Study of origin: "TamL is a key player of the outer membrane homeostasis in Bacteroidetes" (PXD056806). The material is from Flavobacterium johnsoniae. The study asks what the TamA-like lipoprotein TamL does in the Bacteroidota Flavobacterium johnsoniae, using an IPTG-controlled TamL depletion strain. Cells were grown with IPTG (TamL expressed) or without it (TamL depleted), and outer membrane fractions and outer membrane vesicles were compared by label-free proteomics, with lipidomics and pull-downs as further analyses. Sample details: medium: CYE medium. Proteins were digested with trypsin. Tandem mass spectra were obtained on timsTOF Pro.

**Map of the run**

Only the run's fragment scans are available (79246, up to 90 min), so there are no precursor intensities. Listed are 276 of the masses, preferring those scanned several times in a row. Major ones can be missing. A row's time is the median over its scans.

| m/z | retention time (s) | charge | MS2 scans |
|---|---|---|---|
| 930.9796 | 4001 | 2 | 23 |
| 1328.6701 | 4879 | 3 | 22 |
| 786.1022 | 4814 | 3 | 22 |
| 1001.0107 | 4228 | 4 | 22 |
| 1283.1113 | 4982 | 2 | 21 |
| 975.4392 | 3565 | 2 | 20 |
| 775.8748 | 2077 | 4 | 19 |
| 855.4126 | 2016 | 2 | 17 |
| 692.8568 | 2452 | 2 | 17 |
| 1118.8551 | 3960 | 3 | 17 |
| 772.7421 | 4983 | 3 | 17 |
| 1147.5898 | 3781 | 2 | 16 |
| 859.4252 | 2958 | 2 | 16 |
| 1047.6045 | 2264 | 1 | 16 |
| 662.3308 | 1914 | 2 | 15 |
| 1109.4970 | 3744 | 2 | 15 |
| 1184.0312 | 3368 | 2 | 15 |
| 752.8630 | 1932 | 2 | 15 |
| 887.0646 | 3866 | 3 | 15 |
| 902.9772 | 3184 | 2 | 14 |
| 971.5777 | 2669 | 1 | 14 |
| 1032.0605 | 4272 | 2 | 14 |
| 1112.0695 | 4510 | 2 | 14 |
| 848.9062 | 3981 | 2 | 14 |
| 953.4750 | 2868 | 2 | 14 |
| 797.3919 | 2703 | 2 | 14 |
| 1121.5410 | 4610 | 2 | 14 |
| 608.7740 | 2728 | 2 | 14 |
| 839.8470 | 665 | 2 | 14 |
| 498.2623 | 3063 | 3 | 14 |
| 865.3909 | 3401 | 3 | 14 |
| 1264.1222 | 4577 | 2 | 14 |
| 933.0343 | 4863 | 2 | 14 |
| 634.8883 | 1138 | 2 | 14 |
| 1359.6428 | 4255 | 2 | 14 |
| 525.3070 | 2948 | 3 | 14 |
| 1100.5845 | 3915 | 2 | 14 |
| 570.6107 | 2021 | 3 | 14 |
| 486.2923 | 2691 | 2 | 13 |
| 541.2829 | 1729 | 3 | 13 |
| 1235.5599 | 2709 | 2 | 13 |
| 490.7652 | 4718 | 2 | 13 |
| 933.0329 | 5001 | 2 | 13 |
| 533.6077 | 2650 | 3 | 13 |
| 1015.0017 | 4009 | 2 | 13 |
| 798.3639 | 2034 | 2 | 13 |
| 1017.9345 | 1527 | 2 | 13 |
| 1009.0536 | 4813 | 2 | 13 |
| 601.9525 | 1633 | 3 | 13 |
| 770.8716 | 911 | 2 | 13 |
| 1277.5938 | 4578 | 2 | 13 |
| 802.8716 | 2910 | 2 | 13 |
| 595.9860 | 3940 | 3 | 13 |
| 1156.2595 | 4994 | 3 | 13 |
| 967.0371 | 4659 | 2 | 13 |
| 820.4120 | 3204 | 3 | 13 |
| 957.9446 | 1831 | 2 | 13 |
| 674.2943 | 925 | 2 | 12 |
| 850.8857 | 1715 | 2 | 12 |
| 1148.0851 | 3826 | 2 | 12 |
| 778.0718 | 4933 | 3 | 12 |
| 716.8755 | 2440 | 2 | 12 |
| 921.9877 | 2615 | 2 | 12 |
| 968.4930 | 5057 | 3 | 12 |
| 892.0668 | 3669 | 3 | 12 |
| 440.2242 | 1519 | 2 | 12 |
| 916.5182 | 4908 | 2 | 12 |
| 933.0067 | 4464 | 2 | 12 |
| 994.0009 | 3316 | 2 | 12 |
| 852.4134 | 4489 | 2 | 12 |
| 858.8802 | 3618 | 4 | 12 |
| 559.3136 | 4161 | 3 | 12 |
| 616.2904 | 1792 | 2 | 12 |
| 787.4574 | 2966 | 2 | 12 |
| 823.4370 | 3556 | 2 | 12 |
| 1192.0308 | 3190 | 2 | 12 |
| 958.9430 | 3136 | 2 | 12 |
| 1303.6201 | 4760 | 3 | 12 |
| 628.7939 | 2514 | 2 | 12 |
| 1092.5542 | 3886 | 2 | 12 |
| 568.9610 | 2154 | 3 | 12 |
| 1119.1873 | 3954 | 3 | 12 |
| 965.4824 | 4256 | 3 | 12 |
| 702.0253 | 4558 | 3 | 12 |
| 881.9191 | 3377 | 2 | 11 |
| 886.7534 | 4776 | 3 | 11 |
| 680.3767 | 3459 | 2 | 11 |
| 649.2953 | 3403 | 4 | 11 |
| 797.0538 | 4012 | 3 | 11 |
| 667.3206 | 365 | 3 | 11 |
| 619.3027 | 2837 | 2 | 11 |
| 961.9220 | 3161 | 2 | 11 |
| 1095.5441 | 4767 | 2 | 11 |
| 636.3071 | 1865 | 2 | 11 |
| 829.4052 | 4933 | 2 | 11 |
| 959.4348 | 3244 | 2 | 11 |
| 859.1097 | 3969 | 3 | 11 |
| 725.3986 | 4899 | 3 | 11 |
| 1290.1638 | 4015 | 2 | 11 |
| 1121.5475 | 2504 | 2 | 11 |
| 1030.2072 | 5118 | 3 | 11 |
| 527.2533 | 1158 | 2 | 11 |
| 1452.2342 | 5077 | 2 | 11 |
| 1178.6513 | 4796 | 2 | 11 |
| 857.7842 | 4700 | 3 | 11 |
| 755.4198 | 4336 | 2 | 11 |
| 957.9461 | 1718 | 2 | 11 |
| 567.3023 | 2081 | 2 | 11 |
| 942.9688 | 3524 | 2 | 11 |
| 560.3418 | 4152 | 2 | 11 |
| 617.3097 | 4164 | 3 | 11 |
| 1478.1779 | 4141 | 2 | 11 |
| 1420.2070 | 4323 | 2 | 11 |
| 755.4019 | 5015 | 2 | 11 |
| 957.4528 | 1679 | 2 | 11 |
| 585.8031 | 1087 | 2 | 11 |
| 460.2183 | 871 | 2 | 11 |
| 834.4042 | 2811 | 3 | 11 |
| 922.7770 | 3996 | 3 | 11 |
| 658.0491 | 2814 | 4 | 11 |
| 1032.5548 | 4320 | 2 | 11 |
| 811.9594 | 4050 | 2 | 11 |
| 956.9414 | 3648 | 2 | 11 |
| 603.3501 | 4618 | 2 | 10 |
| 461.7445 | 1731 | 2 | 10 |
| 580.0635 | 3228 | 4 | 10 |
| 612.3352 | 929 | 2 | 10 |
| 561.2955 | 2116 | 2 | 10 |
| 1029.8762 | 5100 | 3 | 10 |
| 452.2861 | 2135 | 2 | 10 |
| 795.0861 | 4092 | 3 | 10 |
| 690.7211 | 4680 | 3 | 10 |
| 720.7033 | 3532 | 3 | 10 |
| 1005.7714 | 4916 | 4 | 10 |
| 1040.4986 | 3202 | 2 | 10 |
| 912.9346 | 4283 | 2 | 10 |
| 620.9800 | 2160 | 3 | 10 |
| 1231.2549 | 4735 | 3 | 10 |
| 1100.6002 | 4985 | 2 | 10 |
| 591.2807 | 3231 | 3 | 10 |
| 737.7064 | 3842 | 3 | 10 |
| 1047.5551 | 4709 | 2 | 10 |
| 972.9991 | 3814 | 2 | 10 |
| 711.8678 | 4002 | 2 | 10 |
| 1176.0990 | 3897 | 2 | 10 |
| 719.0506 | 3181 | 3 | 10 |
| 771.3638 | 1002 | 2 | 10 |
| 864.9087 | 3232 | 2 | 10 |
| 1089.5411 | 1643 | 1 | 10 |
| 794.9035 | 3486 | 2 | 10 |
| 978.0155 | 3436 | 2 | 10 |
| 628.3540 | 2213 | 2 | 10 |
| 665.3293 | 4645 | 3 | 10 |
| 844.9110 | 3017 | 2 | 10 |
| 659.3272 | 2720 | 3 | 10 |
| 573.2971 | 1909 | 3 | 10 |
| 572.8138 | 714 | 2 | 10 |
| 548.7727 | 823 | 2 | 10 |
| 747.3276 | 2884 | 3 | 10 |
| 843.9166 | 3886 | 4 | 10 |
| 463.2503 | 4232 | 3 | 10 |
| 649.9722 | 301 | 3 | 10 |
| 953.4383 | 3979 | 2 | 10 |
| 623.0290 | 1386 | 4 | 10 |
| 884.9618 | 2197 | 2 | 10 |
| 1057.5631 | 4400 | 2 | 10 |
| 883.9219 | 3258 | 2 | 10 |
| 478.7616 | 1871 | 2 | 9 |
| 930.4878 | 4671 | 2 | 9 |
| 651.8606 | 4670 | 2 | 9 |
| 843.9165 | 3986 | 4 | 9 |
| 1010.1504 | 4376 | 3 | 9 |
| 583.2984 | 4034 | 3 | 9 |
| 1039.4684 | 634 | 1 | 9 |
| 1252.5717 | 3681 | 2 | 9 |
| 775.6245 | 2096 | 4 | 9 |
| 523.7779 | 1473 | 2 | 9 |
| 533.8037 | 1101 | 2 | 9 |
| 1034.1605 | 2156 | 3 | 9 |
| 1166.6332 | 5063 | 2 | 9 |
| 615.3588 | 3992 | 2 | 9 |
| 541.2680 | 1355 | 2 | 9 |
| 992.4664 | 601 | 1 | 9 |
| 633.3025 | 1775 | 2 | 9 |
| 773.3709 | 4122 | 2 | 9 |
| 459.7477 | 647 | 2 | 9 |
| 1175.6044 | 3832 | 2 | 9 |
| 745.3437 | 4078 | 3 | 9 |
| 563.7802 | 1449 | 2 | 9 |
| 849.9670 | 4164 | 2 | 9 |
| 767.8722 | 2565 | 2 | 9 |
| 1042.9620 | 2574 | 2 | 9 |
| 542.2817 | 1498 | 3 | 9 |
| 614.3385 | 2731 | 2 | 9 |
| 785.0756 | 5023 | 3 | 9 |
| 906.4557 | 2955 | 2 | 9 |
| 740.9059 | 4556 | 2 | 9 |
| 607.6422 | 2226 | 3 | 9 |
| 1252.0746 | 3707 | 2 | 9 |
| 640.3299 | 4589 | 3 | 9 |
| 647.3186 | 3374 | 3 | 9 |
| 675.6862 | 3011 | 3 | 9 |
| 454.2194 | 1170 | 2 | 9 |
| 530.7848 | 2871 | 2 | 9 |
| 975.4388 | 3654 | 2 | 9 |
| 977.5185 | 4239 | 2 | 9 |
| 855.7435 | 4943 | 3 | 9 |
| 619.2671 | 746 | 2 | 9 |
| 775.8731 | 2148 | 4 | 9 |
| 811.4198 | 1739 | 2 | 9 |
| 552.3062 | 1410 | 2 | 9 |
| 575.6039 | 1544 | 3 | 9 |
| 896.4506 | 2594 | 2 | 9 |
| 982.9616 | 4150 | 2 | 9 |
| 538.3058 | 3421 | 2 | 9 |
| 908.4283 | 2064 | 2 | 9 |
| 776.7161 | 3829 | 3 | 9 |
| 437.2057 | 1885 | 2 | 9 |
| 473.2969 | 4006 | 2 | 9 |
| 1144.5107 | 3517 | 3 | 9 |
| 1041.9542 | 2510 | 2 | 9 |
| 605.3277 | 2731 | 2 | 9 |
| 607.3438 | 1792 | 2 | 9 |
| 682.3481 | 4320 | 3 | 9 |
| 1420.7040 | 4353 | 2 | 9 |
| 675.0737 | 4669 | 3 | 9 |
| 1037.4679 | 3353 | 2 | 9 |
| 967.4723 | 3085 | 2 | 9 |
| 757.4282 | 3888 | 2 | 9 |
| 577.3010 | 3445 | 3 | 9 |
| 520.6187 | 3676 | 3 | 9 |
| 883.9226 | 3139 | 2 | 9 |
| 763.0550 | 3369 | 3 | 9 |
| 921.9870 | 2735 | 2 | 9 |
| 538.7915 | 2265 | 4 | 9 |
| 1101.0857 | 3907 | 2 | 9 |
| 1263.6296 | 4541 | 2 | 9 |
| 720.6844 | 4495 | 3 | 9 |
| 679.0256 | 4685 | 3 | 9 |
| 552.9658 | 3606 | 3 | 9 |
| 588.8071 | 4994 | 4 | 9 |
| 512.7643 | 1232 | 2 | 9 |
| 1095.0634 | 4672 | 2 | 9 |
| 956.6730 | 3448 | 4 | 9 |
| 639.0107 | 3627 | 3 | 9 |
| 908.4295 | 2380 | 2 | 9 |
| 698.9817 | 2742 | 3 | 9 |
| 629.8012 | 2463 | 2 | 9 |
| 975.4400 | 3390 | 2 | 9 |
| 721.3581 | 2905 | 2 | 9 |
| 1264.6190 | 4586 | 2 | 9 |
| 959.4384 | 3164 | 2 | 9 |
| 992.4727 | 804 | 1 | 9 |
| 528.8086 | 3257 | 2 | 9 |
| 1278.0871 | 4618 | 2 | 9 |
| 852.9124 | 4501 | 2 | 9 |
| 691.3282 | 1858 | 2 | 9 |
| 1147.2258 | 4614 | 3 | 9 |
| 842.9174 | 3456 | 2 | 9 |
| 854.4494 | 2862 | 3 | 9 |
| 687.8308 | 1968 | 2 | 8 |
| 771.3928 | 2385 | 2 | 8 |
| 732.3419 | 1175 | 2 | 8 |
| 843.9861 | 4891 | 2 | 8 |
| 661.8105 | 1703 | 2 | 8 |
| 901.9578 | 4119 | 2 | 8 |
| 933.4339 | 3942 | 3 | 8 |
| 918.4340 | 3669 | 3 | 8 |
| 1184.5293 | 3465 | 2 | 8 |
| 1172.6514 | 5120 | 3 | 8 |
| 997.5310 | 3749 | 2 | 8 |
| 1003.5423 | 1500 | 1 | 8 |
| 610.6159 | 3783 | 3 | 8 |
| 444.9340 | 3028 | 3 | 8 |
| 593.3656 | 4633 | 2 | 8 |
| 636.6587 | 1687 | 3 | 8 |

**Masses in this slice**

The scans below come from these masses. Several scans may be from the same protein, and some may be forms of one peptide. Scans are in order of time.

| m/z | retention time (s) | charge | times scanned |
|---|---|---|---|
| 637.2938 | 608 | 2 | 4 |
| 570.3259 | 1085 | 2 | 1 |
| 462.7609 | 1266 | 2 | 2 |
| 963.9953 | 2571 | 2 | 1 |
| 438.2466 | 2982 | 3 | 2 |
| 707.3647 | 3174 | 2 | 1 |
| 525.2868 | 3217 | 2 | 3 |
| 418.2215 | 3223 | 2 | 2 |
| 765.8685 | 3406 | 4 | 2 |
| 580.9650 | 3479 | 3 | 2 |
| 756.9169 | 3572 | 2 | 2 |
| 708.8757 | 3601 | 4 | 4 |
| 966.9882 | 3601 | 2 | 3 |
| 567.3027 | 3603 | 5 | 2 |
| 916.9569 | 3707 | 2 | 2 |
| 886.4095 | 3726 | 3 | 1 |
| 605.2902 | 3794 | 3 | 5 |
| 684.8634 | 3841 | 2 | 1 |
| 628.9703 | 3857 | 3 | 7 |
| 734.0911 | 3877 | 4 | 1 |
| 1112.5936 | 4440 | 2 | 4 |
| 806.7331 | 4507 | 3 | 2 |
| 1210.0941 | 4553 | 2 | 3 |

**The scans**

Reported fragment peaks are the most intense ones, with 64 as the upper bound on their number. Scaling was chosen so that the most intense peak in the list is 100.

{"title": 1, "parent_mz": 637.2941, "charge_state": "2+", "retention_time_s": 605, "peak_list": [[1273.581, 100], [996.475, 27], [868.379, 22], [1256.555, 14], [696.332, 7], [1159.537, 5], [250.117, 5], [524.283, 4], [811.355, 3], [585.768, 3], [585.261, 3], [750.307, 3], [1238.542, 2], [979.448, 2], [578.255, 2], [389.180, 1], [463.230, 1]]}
Ions assigned: 524.283 = y4+; 696.332 = y6+ +GD; 811.355 = y7+ +D; 868.379 = y8+ +G; 996.475 = y9+ +K; 1159.537 = y10+ +Y; 463.230 = b4+; 578.255 = b5+ +D; 750.307 = b7+ +GD; 979.448 = y9-NH3+; 389.180 = b3-NH3+; 250.117 = a2+; 1273.581 = parent+
Call: NYKGDGDSVYR, probability 99%
From: succinate dehydrogenase (SAMN05444388_109143, A0A1M5S6G5)

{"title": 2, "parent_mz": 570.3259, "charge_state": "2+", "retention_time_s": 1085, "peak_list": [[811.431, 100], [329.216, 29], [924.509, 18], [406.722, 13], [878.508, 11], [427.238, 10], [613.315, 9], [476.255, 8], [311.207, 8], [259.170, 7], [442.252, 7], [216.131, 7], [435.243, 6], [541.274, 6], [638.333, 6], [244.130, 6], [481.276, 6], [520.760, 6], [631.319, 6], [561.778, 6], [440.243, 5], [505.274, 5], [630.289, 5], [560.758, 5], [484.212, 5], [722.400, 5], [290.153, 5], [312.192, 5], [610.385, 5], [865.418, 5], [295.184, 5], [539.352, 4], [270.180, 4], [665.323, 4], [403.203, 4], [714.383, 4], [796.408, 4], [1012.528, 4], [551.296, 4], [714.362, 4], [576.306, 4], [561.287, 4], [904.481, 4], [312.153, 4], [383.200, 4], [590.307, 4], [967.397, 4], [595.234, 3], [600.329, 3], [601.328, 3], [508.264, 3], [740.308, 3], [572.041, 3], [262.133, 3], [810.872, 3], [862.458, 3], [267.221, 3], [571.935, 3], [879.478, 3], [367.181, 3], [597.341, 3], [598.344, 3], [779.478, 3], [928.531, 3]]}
Ions assigned: 600.329 = y6+; 714.383 = y7+ +N; 811.431 = y8+ +P; 924.509 = y9+ +I; 216.131 = b2+ +SK; 329.216 = b3+ +I; 597.341 = b6+ +PNG; 878.508 = b9+ +PIA; 244.130 = y2-H2O+; 311.207 = b3-H2O+; 312.192 = b3-NH3+
Call: SKIPNGPIADK, probability 99%
From: succinate dehydrogenase (SAMN05444388_109143, A0A1M5S6G5)

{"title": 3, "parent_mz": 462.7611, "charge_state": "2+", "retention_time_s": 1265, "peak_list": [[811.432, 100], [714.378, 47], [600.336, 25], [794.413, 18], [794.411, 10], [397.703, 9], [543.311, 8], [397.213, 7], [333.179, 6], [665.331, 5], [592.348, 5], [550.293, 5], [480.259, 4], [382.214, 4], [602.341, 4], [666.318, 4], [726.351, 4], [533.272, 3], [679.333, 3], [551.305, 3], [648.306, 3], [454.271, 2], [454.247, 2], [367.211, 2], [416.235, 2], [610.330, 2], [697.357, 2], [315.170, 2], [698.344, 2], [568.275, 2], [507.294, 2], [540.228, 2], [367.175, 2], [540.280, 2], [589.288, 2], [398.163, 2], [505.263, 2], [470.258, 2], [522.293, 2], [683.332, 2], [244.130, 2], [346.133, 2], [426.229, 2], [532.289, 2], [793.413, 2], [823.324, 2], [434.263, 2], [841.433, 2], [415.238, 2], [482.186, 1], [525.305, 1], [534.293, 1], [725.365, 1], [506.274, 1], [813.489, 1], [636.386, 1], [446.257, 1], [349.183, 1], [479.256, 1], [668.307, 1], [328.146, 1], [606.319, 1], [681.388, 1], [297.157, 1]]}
Relative to scan 2, this peptide measures about 215.13 Da lighter. The peaks in common include that scan's y6+, y7+ and y8+. Shifted by that mass: scan 2's b6+ to 382.214 (b4+ here).
Ions assigned: 333.179 = y3+ +ADK; 446.257 = y4+ +I; 543.311 = y5+ +P; 600.336 = y6+ +G; 714.378 = y7+ +N; 811.432 = y8+ +P; 382.214 = b4+; 479.256 = b5+ +P; 592.348 = b6+ +I; 244.130 = y2-H2O+; 315.170 = y3-H2O+; 525.305 = y5-H2O+; 697.357 = y7-NH3+; 349.183 = y7-NH3++; 793.413 = y8-H2O+; 794.411 = y8-NH3+; 397.213 = y8-H2O++; 397.703 = y8-NH3++; 454.247 = parent-NH3++
Call: IPNGPIADK, probability 99%
From: succinate dehydrogenase (SAMN05444388_109143, A0A1M5S6G5)

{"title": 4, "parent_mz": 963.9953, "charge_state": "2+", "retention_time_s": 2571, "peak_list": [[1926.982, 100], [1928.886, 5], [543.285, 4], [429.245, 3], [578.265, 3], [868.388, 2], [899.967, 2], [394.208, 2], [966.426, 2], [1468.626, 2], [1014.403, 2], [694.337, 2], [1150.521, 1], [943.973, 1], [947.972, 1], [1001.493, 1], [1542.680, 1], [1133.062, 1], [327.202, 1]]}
Ions assigned: 429.245 = y4+; 543.285 = y5+ +N; 578.265 = b9-NH3++; 1926.982 = parent+
Call: WTNYKDHINLVNPANK, probability 60%; alternatively none of these, probability 40%
From: succinate dehydrogenase (SAMN05444388_109143, A0A1M5S6G5), if the peptide is right

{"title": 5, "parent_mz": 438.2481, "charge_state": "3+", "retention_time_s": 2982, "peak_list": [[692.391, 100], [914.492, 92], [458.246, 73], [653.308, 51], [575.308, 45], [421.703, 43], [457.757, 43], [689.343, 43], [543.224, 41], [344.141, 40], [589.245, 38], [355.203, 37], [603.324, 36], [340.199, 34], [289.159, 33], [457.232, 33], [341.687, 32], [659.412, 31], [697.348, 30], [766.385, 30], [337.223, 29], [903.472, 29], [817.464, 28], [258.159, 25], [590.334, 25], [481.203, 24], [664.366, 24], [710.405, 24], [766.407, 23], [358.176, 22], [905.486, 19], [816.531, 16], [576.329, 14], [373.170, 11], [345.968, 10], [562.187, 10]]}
Ions assigned: 575.308 = y5+; 689.343 = y6+ +N; 914.492 = y8+ +PK; 457.757 = y8++
Call: IWVPKNLEDAK, probability 90%
From: succinate dehydrogenase (SAMN05444388_109143, A0A1M5S6G5)

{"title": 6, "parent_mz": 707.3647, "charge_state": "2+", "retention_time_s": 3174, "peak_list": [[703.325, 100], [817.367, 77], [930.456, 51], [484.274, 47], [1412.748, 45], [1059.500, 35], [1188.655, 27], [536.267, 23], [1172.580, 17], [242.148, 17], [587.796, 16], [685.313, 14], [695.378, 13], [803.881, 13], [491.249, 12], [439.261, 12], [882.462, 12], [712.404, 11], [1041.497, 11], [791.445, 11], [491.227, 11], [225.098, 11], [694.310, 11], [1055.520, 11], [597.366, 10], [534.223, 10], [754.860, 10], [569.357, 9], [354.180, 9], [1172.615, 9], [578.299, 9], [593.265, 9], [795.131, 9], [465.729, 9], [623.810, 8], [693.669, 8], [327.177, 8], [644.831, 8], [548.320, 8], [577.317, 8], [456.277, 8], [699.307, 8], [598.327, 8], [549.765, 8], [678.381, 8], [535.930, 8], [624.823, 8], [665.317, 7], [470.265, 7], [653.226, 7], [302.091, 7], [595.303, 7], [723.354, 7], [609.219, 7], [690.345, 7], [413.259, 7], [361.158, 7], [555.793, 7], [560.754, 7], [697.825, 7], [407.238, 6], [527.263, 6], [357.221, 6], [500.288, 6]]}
Ions assigned: 491.249 = y5+; 703.325 = y7+ +PD; 817.367 = y8+ +N; 930.456 = y9+ +I; 465.729 = y9++; 1059.500 = y10+ +E; 1172.580 = y11+ +L; 242.148 = b3+ +AGI; 484.274 = b5+ +LE; 597.366 = b6+ +I; 685.313 = y7-H2O+; 1041.497 = y10-H2O+; 791.445 = b8-NH3+
Call: AGILEINPDGTGEK, probability 90%
From: Glucose/arabinose dehydrogenase, beta-propeller fold (SAMN05444388_103413, A0A1M5LC69)

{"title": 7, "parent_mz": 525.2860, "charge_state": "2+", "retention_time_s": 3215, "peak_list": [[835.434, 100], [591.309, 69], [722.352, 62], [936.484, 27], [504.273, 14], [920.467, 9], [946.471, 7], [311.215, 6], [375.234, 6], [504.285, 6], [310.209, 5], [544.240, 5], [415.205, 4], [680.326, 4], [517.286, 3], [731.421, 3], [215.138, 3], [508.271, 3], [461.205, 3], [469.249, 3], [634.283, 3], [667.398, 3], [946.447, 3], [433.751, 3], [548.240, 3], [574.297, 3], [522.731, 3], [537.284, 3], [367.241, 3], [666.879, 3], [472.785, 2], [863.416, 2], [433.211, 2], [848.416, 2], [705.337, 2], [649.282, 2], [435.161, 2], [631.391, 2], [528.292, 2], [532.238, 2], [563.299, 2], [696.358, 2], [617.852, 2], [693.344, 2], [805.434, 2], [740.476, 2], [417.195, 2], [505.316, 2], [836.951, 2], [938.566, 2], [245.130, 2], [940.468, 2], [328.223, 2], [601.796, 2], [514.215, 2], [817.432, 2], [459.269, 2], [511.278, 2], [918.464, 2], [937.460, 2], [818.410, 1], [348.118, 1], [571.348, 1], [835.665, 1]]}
Ions assigned: 375.234 = y3+ +SLR; 504.273 = y4+ +E; 591.309 = y5+ +S; 722.352 = y6+ +M; 835.434 = y7+ +L; 936.484 = y8+ +T; 215.138 = b2+ +LT; 328.223 = b3+ +L; 459.269 = b4+ +M; 817.432 = y7-H2O+; 818.410 = y7-NH3+; 918.464 = y8-H2O+; 310.209 = b3-H2O+; 528.292 = b5-H2O+; 245.130 = int. LM; 417.195 = int. SESL; 433.211 = int. TLMS; 461.205 = int. LMSE
Call: LTLMSESLR, probability 99%
From: succinate dehydrogenase (SAMN05444388_109143, A0A1M5S6G5)

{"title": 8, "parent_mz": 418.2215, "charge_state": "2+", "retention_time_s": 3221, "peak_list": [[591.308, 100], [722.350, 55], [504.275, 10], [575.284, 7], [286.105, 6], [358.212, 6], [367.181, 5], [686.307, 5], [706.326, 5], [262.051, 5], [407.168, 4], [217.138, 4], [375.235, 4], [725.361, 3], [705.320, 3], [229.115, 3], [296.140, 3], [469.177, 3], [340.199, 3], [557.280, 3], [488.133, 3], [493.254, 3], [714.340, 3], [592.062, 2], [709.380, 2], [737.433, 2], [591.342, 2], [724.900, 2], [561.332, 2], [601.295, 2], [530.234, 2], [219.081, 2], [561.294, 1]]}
Relative to scan 7, the neutral mass is about 214.13 Da lighter. The peaks in common include scan 7's y3+, y4+, y5+ and y6+.
Ions assigned: 375.235 = y3+ +SLR; 504.275 = y4+ +E; 591.308 = y5+ +S; 722.350 = y6+ +M; 358.212 = y3-NH3+; 705.320 = y6-NH3+; 530.234 = b5-H2O+; 217.138 = a2+; 219.081 = int. MS
Call: LMSESLR, probability 98%
From: succinate dehydrogenase (SAMN05444388_109143, A0A1M5S6G5)

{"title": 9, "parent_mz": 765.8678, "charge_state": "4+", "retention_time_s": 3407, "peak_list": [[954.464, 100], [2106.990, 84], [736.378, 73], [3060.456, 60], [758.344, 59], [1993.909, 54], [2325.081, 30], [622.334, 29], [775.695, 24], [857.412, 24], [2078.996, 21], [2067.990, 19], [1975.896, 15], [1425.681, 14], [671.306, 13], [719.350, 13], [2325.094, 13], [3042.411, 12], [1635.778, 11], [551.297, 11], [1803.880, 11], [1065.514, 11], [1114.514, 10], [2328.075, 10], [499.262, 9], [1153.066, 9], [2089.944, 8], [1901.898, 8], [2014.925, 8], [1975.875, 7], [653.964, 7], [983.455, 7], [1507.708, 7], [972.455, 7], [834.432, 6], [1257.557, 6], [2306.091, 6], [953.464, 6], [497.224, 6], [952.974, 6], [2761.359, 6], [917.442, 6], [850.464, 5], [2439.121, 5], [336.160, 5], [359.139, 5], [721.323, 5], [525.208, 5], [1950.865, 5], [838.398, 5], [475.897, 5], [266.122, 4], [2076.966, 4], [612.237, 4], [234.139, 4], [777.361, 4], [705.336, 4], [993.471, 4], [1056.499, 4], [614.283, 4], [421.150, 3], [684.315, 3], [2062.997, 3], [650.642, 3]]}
Ions assigned: 499.262 = y4+; 614.283 = y5+ +D; 671.306 = y6+ +G; 336.160 = y6++; 758.344 = y7+ +S; 857.412 = y8+ +V; 954.464 = y9+ +P; 1425.681 = y13+; 475.897 = y13+++; 1803.880 = y16+ +QIH; 952.974 = y17++ +T; 2067.990 = y18+ +Y; 1114.514 = y19++ +C(cam); 2325.081 = y20+ +P; 775.695 = y20+++; 2439.121 = y21+ +N; 551.297 = b5+; 622.334 = b6+ +A; 736.378 = b7+ +N; 993.471 = b9+ +PC(cam); 1635.778 = b14+; 917.442 = b16++ +PT; 1993.909 = b17+ +C(cam); 2106.990 = b18+ +I; 719.350 = b7-NH3+; 684.315 = b12-H2O++; 1975.896 = b17-H2O+; 2089.944 = b18-NH3+; 2078.996 = a18+; 3060.456 = parent+; 359.139 = int. PTC(cam)
Call: KGAFFANPC(cam)YTQIHPTC(cam)IPVSGDHQSK, probability 99%
From: succinate dehydrogenase (SAMN05444388_109143, A0A1M5S6G5)

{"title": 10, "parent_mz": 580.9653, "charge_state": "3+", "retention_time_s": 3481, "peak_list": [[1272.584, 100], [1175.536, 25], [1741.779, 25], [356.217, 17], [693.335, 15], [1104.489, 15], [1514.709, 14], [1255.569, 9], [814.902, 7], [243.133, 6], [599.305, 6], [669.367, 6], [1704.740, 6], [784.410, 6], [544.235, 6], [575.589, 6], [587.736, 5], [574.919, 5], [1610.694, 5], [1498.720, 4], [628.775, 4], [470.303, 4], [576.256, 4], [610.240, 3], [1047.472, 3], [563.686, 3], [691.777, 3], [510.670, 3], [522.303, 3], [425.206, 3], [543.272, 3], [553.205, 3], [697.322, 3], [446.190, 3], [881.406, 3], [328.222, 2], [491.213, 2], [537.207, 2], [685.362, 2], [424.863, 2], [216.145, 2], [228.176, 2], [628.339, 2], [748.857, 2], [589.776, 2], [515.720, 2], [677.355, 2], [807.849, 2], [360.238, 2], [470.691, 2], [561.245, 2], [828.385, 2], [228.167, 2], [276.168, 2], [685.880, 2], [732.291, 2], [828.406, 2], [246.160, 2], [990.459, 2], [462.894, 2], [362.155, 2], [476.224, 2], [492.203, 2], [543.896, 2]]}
Ions assigned: 276.168 = y2+ +TR; 599.305 = y4+ +HW; 990.459 = y7+ +YNN; 1047.472 = y8+ +G; 1104.489 = y9+ +G; 1175.536 = y10+ +A; 1272.584 = y11+ +P; 693.335 = y12++ +L; 1514.709 = y13+ +E; 543.272 = y14+++ +L; 356.217 = b3+ +ILE; 515.720 = y8-NH3++; 544.235 = y9-NH3++; 1255.569 = y11-NH3+; 748.857 = y13-H2O++; 328.222 = a3+; 243.133 = int. LE
Call: ILELPAGGYNNHWTR, probability 99%
From: Glucose/arabinose dehydrogenase, beta-propeller fold (SAMN05444388_103413, A0A1M5LC69)

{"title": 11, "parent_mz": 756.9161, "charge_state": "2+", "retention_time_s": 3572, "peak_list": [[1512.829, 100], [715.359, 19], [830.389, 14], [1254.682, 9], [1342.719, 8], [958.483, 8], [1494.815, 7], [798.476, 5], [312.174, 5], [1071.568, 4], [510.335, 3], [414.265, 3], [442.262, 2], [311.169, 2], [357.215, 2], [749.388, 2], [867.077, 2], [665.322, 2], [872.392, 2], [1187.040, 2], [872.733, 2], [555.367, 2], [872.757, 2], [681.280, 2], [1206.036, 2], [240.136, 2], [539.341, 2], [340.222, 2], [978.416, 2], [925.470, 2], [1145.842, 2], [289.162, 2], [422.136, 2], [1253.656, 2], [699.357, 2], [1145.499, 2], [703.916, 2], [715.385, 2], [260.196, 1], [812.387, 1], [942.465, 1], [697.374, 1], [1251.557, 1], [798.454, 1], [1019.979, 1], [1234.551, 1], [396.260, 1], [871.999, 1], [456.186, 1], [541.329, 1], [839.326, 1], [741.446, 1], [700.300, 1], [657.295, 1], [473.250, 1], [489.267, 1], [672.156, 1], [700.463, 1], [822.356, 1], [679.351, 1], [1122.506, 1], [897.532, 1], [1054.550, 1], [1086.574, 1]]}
Ions assigned: 260.196 = y2+ +IK; 489.267 = y4+ +ND; 715.359 = y6+ +PE; 830.389 = y7+ +D; 958.483 = y8+ +K; 1071.568 = y9+ +L; 1342.719 = y12+ +SAL; 442.262 = b5+; 798.476 = b8+ +LKD; 1253.656 = b12+; 357.215 = y3-H2O+; 812.387 = y7-H2O+; 1054.550 = y9-NH3+; 240.136 = b3-H2O+; 311.169 = b4-H2O+; 1512.829 = parent+
Call: GLSALLKDPENDIK, probability 99%
From: Chromosome partitioning protein, ParB family (SAMN05444388_103186, A0A1M7DPR8)

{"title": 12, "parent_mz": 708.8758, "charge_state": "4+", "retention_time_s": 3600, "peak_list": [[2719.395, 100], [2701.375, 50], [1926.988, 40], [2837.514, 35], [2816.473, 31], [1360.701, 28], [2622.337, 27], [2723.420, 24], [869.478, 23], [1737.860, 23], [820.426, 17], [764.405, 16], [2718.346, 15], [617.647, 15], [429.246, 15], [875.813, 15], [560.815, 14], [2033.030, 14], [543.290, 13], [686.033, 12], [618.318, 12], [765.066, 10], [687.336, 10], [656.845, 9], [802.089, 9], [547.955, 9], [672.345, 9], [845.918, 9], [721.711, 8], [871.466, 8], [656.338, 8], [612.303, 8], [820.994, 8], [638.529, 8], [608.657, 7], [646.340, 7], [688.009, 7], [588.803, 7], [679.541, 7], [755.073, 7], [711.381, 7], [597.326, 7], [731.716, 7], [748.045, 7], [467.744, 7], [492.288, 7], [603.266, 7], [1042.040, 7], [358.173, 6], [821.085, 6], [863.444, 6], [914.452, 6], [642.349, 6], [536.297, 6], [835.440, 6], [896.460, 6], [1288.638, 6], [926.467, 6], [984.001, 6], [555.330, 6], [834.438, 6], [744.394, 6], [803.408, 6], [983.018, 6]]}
Ions assigned: 429.246 = y4+; 543.290 = y5+ +N; 642.349 = y6+ +V; 869.478 = y8+ +NL; 820.426 = y14++; 1926.988 = y16+ +WT; 2622.337 = y23+; 656.338 = y23++++; 2719.395 = y24+ +P; 597.326 = b11++; 617.647 = b16+++; 802.089 = b21+++; 834.438 = b22+++ +P; 2701.375 = y24-H2O+; 588.803 = b11-NH3++; 711.381 = int. PIADKW
Call: IPNGPIADKWTNYKDHINLVNPANK, probability 90%
From: succinate dehydrogenase (SAMN05444388_109143, A0A1M5S6G5)

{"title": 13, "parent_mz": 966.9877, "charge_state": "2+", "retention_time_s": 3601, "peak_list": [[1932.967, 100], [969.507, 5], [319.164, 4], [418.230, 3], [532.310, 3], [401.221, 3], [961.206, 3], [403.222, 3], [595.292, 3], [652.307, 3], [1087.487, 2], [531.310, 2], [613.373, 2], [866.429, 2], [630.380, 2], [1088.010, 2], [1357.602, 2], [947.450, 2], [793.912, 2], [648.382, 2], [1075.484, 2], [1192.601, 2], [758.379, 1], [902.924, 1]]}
Ions assigned: 319.164 = y3+ +DGK; 418.230 = y4+ +V; 531.310 = y5+ +I; 630.380 = y6+ +V; 1075.484 = b8+; 652.307 = b10++ +DI; 758.379 = b12++ +VI; 1932.967 = parent+
Call: MYNRHEMLDIVIVDGK, probability 90%
From: succinate dehydrogenase (SAMN05444388_109143, A0A1M5S6G5) (or a close relative)

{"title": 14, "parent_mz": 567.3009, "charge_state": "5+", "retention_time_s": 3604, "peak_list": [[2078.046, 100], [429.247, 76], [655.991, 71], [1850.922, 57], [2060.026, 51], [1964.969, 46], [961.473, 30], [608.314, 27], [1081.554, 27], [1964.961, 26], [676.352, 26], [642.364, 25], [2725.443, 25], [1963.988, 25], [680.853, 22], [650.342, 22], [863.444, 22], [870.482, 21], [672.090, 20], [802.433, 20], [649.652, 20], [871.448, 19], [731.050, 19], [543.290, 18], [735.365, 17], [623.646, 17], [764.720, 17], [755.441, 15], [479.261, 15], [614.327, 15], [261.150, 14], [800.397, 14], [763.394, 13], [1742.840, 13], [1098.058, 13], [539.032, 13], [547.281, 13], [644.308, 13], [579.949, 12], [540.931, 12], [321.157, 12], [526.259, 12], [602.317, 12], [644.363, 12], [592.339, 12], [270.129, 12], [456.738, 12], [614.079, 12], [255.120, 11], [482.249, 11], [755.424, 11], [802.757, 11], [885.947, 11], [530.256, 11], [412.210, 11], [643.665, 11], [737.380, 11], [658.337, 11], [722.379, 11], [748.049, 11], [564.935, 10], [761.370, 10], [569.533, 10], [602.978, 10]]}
Same neutral mass as scan 12, in a different charge state and at about the same time. The peaks in common include scan 12's y4+, y5+ and y6+.
Ions assigned: 429.247 = y4+; 543.290 = y5+ +N; 642.364 = y6+ +V; 755.441 = y7+ +L; 479.261 = b5+; 592.339 = b6+ +I; 1850.922 = b16+; 1963.988 = b17+ +I; 2078.046 = b18+ +N; 731.050 = b19+++ +L; 526.259 = y5-NH3+; 2060.026 = b18-H2O+
Call: IPNGPIADKWTNYKDHINLVNPANK, probability 90%
From: succinate dehydrogenase (SAMN05444388_109143, A0A1M5S6G5)

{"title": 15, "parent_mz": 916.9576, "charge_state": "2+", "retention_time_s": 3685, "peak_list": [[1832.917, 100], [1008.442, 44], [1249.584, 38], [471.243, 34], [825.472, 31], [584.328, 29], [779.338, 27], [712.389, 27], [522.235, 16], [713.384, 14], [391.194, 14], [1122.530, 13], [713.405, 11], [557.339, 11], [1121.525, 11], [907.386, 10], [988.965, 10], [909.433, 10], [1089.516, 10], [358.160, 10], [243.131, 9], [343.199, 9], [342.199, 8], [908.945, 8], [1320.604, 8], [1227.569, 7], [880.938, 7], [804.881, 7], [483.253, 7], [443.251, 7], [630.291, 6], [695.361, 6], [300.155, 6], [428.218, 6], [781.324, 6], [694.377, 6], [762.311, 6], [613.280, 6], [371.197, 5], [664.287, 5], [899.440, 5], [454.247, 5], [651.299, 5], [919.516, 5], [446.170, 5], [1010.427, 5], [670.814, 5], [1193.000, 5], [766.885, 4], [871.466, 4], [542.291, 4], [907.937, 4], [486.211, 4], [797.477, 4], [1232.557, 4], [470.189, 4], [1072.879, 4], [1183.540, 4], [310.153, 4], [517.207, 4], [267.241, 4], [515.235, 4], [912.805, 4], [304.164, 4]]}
Ions assigned: 304.164 = y2+ +ER; 391.194 = y3+ +S; 522.235 = y4+ +M; 779.338 = y6+ +EQ; 907.386 = y7+ +Q; 1008.442 = y8+ +T; 1121.525 = y9+ +L; 1249.584 = y10+ +Q; 342.199 = b3+ +LID; 471.243 = b4+ +E; 584.328 = b5+ +I; 712.389 = b6+ +Q; 825.472 = b7+ +L; 762.311 = y6-NH3+; 1232.557 = y10-NH3+; 694.377 = b6-H2O+; 695.361 = b6-NH3+; 443.251 = a4+; 797.477 = a7+; 1832.917 = parent+; 343.199 = int. QLT; 358.160 = int. IDE; 517.207 = int. QEQM; 1122.530 = y9+ M+1
Call: LIDEIQLTQEQMSER, probability 99%
From: Chromosome partitioning protein, ParB family (SAMN05444388_103186, A0A1M7DPR8)

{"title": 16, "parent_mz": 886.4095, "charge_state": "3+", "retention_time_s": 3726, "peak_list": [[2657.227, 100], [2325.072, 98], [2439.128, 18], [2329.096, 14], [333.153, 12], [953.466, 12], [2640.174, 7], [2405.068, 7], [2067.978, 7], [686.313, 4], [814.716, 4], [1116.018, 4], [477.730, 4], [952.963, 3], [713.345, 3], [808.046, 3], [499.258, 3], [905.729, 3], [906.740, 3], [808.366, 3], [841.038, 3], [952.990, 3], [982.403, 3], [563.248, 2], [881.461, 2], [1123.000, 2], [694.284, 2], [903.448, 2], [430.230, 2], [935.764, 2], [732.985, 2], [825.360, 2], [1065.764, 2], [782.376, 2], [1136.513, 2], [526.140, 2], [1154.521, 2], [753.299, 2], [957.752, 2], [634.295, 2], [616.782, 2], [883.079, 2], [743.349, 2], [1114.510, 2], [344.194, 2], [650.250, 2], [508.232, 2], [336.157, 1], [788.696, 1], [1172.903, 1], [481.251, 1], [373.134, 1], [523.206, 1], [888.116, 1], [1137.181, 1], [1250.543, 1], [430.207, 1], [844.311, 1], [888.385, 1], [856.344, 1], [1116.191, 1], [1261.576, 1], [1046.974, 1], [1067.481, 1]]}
Relative to scan 9, the neutral mass is about 403.24 Da lighter. Shared peaks include that scan's y4+, y6++, y17++, y18+, y19++, y20+ and y21+.
Ions assigned: 499.258 = y4+; 336.157 = y6++ +GD; 477.730 = y9++ +PVS; 713.345 = y13++; 952.963 = y17++; 2067.978 = y18+ +Y; 1114.510 = y19++ +C(cam); 2325.072 = y20+ +P; 2439.128 = y21+ +N; 333.153 = b3+ +FAN; 430.207 = b4+ +P; 753.299 = b6+ +C(cam)Y; 982.403 = b8+ +TQ; 616.782 = b10++ +IH; 344.194 = y3-H2O+; 481.251 = y4-H2O+; 1154.521 = y20-NH3++; 2657.227 = parent+
Call: FANPC(cam)YTQIHPTC(cam)IPVSGDHQSK, probability 90%
From: succinate dehydrogenase (SAMN05444388_109143, A0A1M5S6G5)

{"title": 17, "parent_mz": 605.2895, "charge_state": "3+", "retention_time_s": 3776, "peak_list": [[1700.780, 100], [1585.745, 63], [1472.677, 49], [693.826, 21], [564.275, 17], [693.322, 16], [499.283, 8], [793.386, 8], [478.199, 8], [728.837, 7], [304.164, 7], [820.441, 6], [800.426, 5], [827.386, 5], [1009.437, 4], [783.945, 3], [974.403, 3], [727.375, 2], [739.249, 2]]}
Ions assigned: 304.164 = y2+ +ER; 727.375 = y5+ +YFL; 564.275 = y8++ +ERD; 693.322 = y10++ +EE; 1472.677 = y11+ +S; 1585.745 = y12+ +L; 793.386 = y12++; 1700.780 = y13+ +D; 693.826 = y10++ M+1
Call: IDLSEEERDYFLER, probability 99%
From: succinate dehydrogenase (SAMN05444388_109143, A0A1M5S6G5)

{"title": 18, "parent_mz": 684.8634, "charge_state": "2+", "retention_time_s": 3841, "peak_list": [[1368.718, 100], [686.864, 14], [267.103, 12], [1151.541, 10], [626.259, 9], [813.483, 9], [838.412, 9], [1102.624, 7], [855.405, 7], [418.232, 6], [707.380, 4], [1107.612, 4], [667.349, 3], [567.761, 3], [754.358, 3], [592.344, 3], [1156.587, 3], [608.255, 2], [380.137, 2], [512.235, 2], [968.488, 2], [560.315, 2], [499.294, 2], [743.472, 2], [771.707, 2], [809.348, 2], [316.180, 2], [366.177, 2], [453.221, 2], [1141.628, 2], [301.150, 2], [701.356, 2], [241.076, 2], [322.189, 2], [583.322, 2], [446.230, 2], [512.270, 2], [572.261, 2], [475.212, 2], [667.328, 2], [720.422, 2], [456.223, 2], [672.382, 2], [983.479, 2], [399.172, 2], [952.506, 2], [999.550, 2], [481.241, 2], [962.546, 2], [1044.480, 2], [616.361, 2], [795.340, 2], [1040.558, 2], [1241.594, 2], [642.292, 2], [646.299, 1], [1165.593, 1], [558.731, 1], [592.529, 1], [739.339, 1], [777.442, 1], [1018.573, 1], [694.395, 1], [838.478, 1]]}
Ions assigned: 418.232 = y4+; 743.472 = y7+ +IVI; 1102.624 = y10+ +MLD; 626.259 = b5+; 739.339 = b6+ +I; 838.412 = b7+ +V; 1165.593 = b10+ +IVD; 301.150 = y3-H2O+; 380.137 = b3-H2O+; 608.255 = b5-H2O+; 1368.718 = parent+
Call: HEMLDIVIVDGK, probability 85%; alternatively none of these, probability 15%
From: succinate dehydrogenase (SAMN05444388_109143, A0A1M5S6G5) (or a close relative)

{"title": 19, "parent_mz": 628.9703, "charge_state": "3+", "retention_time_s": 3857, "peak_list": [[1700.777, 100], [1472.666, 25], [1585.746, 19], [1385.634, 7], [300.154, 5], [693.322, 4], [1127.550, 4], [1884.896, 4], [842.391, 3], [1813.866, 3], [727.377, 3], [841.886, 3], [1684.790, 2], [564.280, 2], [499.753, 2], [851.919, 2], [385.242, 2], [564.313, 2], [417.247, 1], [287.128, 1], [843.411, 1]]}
Relative to scan 17, this peptide measures about 71.04 Da heavier. Recurring here: scan 17's y5+, y8++, y10++, y11+, y12+ and y13+.
Ions assigned: 417.247 = y3+ +LER; 564.313 = y4+ +F; 727.377 = y5+ +Y; 842.391 = y6+ +D; 499.753 = y7++ +R; 1127.550 = y8+ +E; 564.280 = y8++; 1385.634 = y10+ +EE; 693.322 = y10++; 1472.666 = y11+ +S; 1585.746 = y12+ +L; 1700.777 = y13+ +D; 1813.866 = y14+ +I; 300.154 = b3+ +AID; 841.886 = y13-H2O++; 1884.896 = parent+
Call: AIDLSEEERDYFLER, probability 99%
From: succinate dehydrogenase (SAMN05444388_109143, A0A1M5S6G5)

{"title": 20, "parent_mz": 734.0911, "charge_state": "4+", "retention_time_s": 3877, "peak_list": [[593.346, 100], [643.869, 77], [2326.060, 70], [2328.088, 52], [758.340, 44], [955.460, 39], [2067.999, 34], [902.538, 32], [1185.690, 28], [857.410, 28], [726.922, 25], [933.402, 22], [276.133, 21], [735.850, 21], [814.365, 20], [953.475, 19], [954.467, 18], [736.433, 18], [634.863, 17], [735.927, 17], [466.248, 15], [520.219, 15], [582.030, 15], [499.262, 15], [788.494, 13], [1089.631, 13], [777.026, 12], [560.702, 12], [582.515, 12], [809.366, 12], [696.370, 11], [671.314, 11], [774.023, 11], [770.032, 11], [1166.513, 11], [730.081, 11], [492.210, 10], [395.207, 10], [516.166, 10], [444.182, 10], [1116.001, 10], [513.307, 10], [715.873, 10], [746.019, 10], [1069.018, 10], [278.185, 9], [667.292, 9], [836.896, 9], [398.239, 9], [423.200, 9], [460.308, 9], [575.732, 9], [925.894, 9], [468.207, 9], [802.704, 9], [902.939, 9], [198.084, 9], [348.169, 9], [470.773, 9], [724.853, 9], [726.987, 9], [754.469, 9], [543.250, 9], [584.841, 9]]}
Compared with scan 9, this peptide measures about 127.11 Da lighter. The peaks in common include scan 9's y4+, y6+, y7+, y8+ and y9+.
Ions assigned: 499.262 = y4+; 671.314 = y6+ +GD; 758.340 = y7+ +S; 857.410 = y8+ +V; 954.467 = y9+ +P; 902.939 = y16++; 953.475 = y17++ +T; 2326.060 = y20+ +PC(cam)Y; 276.133 = b3+ +GAF; 423.200 = b4+ +F; 395.207 = a4+
Call: GAFFANPC(cam)YTQ(deam)IHPTC(cam)IPVSGDHQSK, probability 70%; alternatively GAFFANPC(cam)YTQIHPTC(cam)IPVSGDHQSK isolated at M+1, probability 10%; alternatively none of these, probability 20%
From: succinate dehydrogenase (SAMN05444388_109143, A0A1M5S6G5), if the peptide is right

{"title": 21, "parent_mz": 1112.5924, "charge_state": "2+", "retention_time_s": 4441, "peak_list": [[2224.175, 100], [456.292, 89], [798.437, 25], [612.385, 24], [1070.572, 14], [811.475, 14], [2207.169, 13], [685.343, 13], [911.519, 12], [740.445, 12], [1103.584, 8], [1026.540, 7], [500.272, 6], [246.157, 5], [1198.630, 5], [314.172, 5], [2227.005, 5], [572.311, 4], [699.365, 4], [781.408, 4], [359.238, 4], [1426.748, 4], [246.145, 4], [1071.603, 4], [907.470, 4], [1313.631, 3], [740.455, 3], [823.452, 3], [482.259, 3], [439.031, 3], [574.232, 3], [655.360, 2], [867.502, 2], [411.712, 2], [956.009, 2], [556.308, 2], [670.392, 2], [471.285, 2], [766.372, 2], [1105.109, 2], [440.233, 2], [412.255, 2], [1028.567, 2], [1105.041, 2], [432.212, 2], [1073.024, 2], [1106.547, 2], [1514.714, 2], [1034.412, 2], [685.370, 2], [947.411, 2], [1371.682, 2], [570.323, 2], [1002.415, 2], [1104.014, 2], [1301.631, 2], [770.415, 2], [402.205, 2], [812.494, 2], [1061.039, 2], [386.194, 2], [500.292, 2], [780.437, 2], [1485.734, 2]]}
Ions assigned: 246.157 = y2+ +AR; 359.238 = y3+ +L; 456.292 = y4+ +P; 612.385 = y6+ +GV; 740.445 = y7+ +Q; 811.475 = y8+ +A; 1070.572 = y10+ +C(cam)V; 1198.630 = y11+ +Q; 1426.748 = y13+ +ID; 770.415 = y14++ +I; 956.009 = y18++; 314.172 = b3+ +LAE; 500.272 = b5+ +VS; 685.343 = b7+ +AN; 798.437 = b8+ +I; 911.519 = b9+ +I; 1026.540 = b10+ +D; 482.259 = b5-H2O+; 780.437 = b8-H2O+; 781.408 = b8-NH3+; 1103.584 = parent-H2O++; 2224.175 = parent+; 412.255 = int. ANII
Call: LAEVSANIIDQC(cam)VAQGVPLAR, probability 99%
From: succinate dehydrogenase (SAMN05444388_109143, A0A1M5S6G5)

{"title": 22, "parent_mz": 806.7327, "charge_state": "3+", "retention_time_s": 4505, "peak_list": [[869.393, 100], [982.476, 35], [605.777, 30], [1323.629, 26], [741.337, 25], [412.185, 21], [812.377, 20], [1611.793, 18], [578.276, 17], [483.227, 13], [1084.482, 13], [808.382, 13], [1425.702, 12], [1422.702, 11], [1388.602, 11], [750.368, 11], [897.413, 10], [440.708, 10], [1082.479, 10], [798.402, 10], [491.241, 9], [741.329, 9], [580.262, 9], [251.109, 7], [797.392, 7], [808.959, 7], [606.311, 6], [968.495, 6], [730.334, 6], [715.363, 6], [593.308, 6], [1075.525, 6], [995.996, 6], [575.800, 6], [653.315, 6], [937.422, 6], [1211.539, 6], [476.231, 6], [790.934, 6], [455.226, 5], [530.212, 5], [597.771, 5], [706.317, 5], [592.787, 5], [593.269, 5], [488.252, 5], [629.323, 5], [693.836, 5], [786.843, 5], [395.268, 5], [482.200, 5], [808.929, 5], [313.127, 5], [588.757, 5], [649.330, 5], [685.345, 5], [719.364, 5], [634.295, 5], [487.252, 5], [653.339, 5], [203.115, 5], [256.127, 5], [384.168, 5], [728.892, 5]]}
Ions assigned: 491.241 = y4+; 578.276 = y5+ +S; 741.337 = y6+ +Y; 812.377 = y7+ +A; 869.393 = y8+ +G; 982.476 = y9+ +L; 968.495 = y18++; 412.185 = b3+ +TFY; 483.227 = b4+ +A; 897.413 = b8+; 1082.479 = b10+ +GQ; 1323.629 = b12+ +QL; 593.269 = b5-H2O+; 937.422 = b9-NH3+
Call: TFYAQGQTGQQLLLGAYSAMNR, probability 99%
From: succinate dehydrogenase (SAMN05444388_109143, A0A1M5S6G5)

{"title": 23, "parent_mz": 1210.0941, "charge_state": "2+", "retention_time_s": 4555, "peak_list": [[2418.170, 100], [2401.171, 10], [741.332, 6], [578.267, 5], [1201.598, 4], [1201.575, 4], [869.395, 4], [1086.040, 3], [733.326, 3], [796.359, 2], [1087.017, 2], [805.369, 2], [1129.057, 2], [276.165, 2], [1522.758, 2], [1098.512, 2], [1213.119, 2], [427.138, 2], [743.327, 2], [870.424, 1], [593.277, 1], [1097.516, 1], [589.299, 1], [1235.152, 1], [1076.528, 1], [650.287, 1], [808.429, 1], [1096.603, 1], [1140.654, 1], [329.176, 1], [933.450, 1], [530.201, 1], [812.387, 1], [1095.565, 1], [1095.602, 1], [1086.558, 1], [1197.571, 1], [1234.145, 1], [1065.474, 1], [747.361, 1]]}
Against scan 22, the neutral mass is about 1.00 Da heavier. Recurring here: scan 22's y5+, y6+, y7+ and y8+.
Ions assigned: 578.267 = y5+; 741.332 = y6+ +Y; 812.387 = y7+ +A; 869.395 = y8+ +G; 1095.565 = y10+ +LL; 1522.758 = y14+; 1086.040 = y20++; 796.359 = b7+; 593.277 = b5-H2O+; 650.287 = b6-H2O+; 1065.474 = b10-H2O+; 1201.575 = parent-NH3++
Call: TFYAQGQTGQ(deam)QLLLGAYSAMNR, probability 50%; alternatively TFYAQGQTGQQ(deam)LLLGAYSAMNR, probability 30%; alternatively TFYAQGQTGQQLLLGAYSAMNR isolated at M+1, probability 5%
From: succinate dehydrogenase (SAMN05444388_109143, A0A1M5S6G5)

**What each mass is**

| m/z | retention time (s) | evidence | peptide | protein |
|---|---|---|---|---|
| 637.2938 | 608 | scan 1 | NYKGDGDSVYR | succinate dehydrogenase (A0A1M5S6G5) |
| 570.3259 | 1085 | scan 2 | SKIPNGPIADK | succinate dehydrogenase (A0A1M5S6G5) |
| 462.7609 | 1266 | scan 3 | IPNGPIADK | succinate dehydrogenase (A0A1M5S6G5) |
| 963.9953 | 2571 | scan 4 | WTNYKDHINLVNPANK (uncertain) | succinate dehydrogenase (A0A1M5S6G5), if the peptide is right |
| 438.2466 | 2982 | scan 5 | IWVPKNLEDAK | succinate dehydrogenase (A0A1M5S6G5) |
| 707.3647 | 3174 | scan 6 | AGILEINPDGTGEK | Glucose/arabinose dehydrogenase, beta-propeller fold (A0A1M5LC69) |
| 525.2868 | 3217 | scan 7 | LTLMSESLR | succinate dehydrogenase (A0A1M5S6G5) |
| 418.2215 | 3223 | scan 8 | LMSESLR | succinate dehydrogenase (A0A1M5S6G5) |
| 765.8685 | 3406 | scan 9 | KGAFFANPC(cam)YTQIHPTC(cam)IPVSGDHQSK | succinate dehydrogenase (A0A1M5S6G5) |
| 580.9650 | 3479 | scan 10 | ILELPAGGYNNHWTR | Glucose/arabinose dehydrogenase, beta-propeller fold (A0A1M5LC69) |
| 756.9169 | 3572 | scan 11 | GLSALLKDPENDIK | Chromosome partitioning protein, ParB family (A0A1M7DPR8) |
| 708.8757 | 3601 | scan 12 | IPNGPIADKWTNYKDHINLVNPANK | succinate dehydrogenase (A0A1M5S6G5) |
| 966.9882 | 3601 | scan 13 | MYNRHEMLDIVIVDGK | succinate dehydrogenase (A0A1M5S6G5) (or a close relative) |
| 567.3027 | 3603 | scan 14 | IPNGPIADKWTNYKDHINLVNPANK | succinate dehydrogenase (A0A1M5S6G5) |
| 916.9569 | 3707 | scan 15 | LIDEIQLTQEQMSER | Chromosome partitioning protein, ParB family (A0A1M7DPR8) |
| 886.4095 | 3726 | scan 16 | FANPC(cam)YTQIHPTC(cam)IPVSGDHQSK | succinate dehydrogenase (A0A1M5S6G5) |
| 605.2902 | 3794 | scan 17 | IDLSEEERDYFLER | succinate dehydrogenase (A0A1M5S6G5) |
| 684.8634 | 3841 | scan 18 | HEMLDIVIVDGK | succinate dehydrogenase (A0A1M5S6G5) (or a close relative) |
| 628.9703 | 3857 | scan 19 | AIDLSEEERDYFLER | succinate dehydrogenase (A0A1M5S6G5) |
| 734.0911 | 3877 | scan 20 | GAFFANPC(cam)YTQ(deam)IHPTC(cam)IPVSGDHQSK (uncertain) | succinate dehydrogenase (A0A1M5S6G5), if the peptide is right |
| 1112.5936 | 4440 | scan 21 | LAEVSANIIDQC(cam)VAQGVPLAR | succinate dehydrogenase (A0A1M5S6G5) |
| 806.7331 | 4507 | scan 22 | TFYAQGQTGQQLLLGAYSAMNR | succinate dehydrogenase (A0A1M5S6G5) |
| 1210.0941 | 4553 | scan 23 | TFYAQGQTGQ(deam)QLLLGAYSAMNR (modification uncertain) | succinate dehydrogenase (A0A1M5S6G5) |

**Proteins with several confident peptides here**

- Scans 1, 2, 3, 5, 7, 8, 9, 12, 13, 14, 16, 17, 18, 19, 21, 22 and 23: 15 peptides of succinate dehydrogenase (SAMN05444388_109143, A0A1M5S6G5). These scans cover residues 5-31, 85-95, 116-136, 155-176, 185-200, 253-288, 293-303 and 312-326 of its 666 residues. 2 of the peptides could also come from a close relative. Scans 4 and 20 may belong here too.
- Scans 6 and 10: 2 peptides of Glucose/arabinose dehydrogenase, beta-propeller fold (SAMN05444388_103413, A0A1M5LC69). These scans cover residues 177-191 and 224-237 of its 423 residues.
- Scans 11 and 15: 2 peptides of Chromosome partitioning protein, ParB family (SAMN05444388_103186, A0A1M7DPR8). These scans cover residues 13-26 and 148-162 of its 302 residues.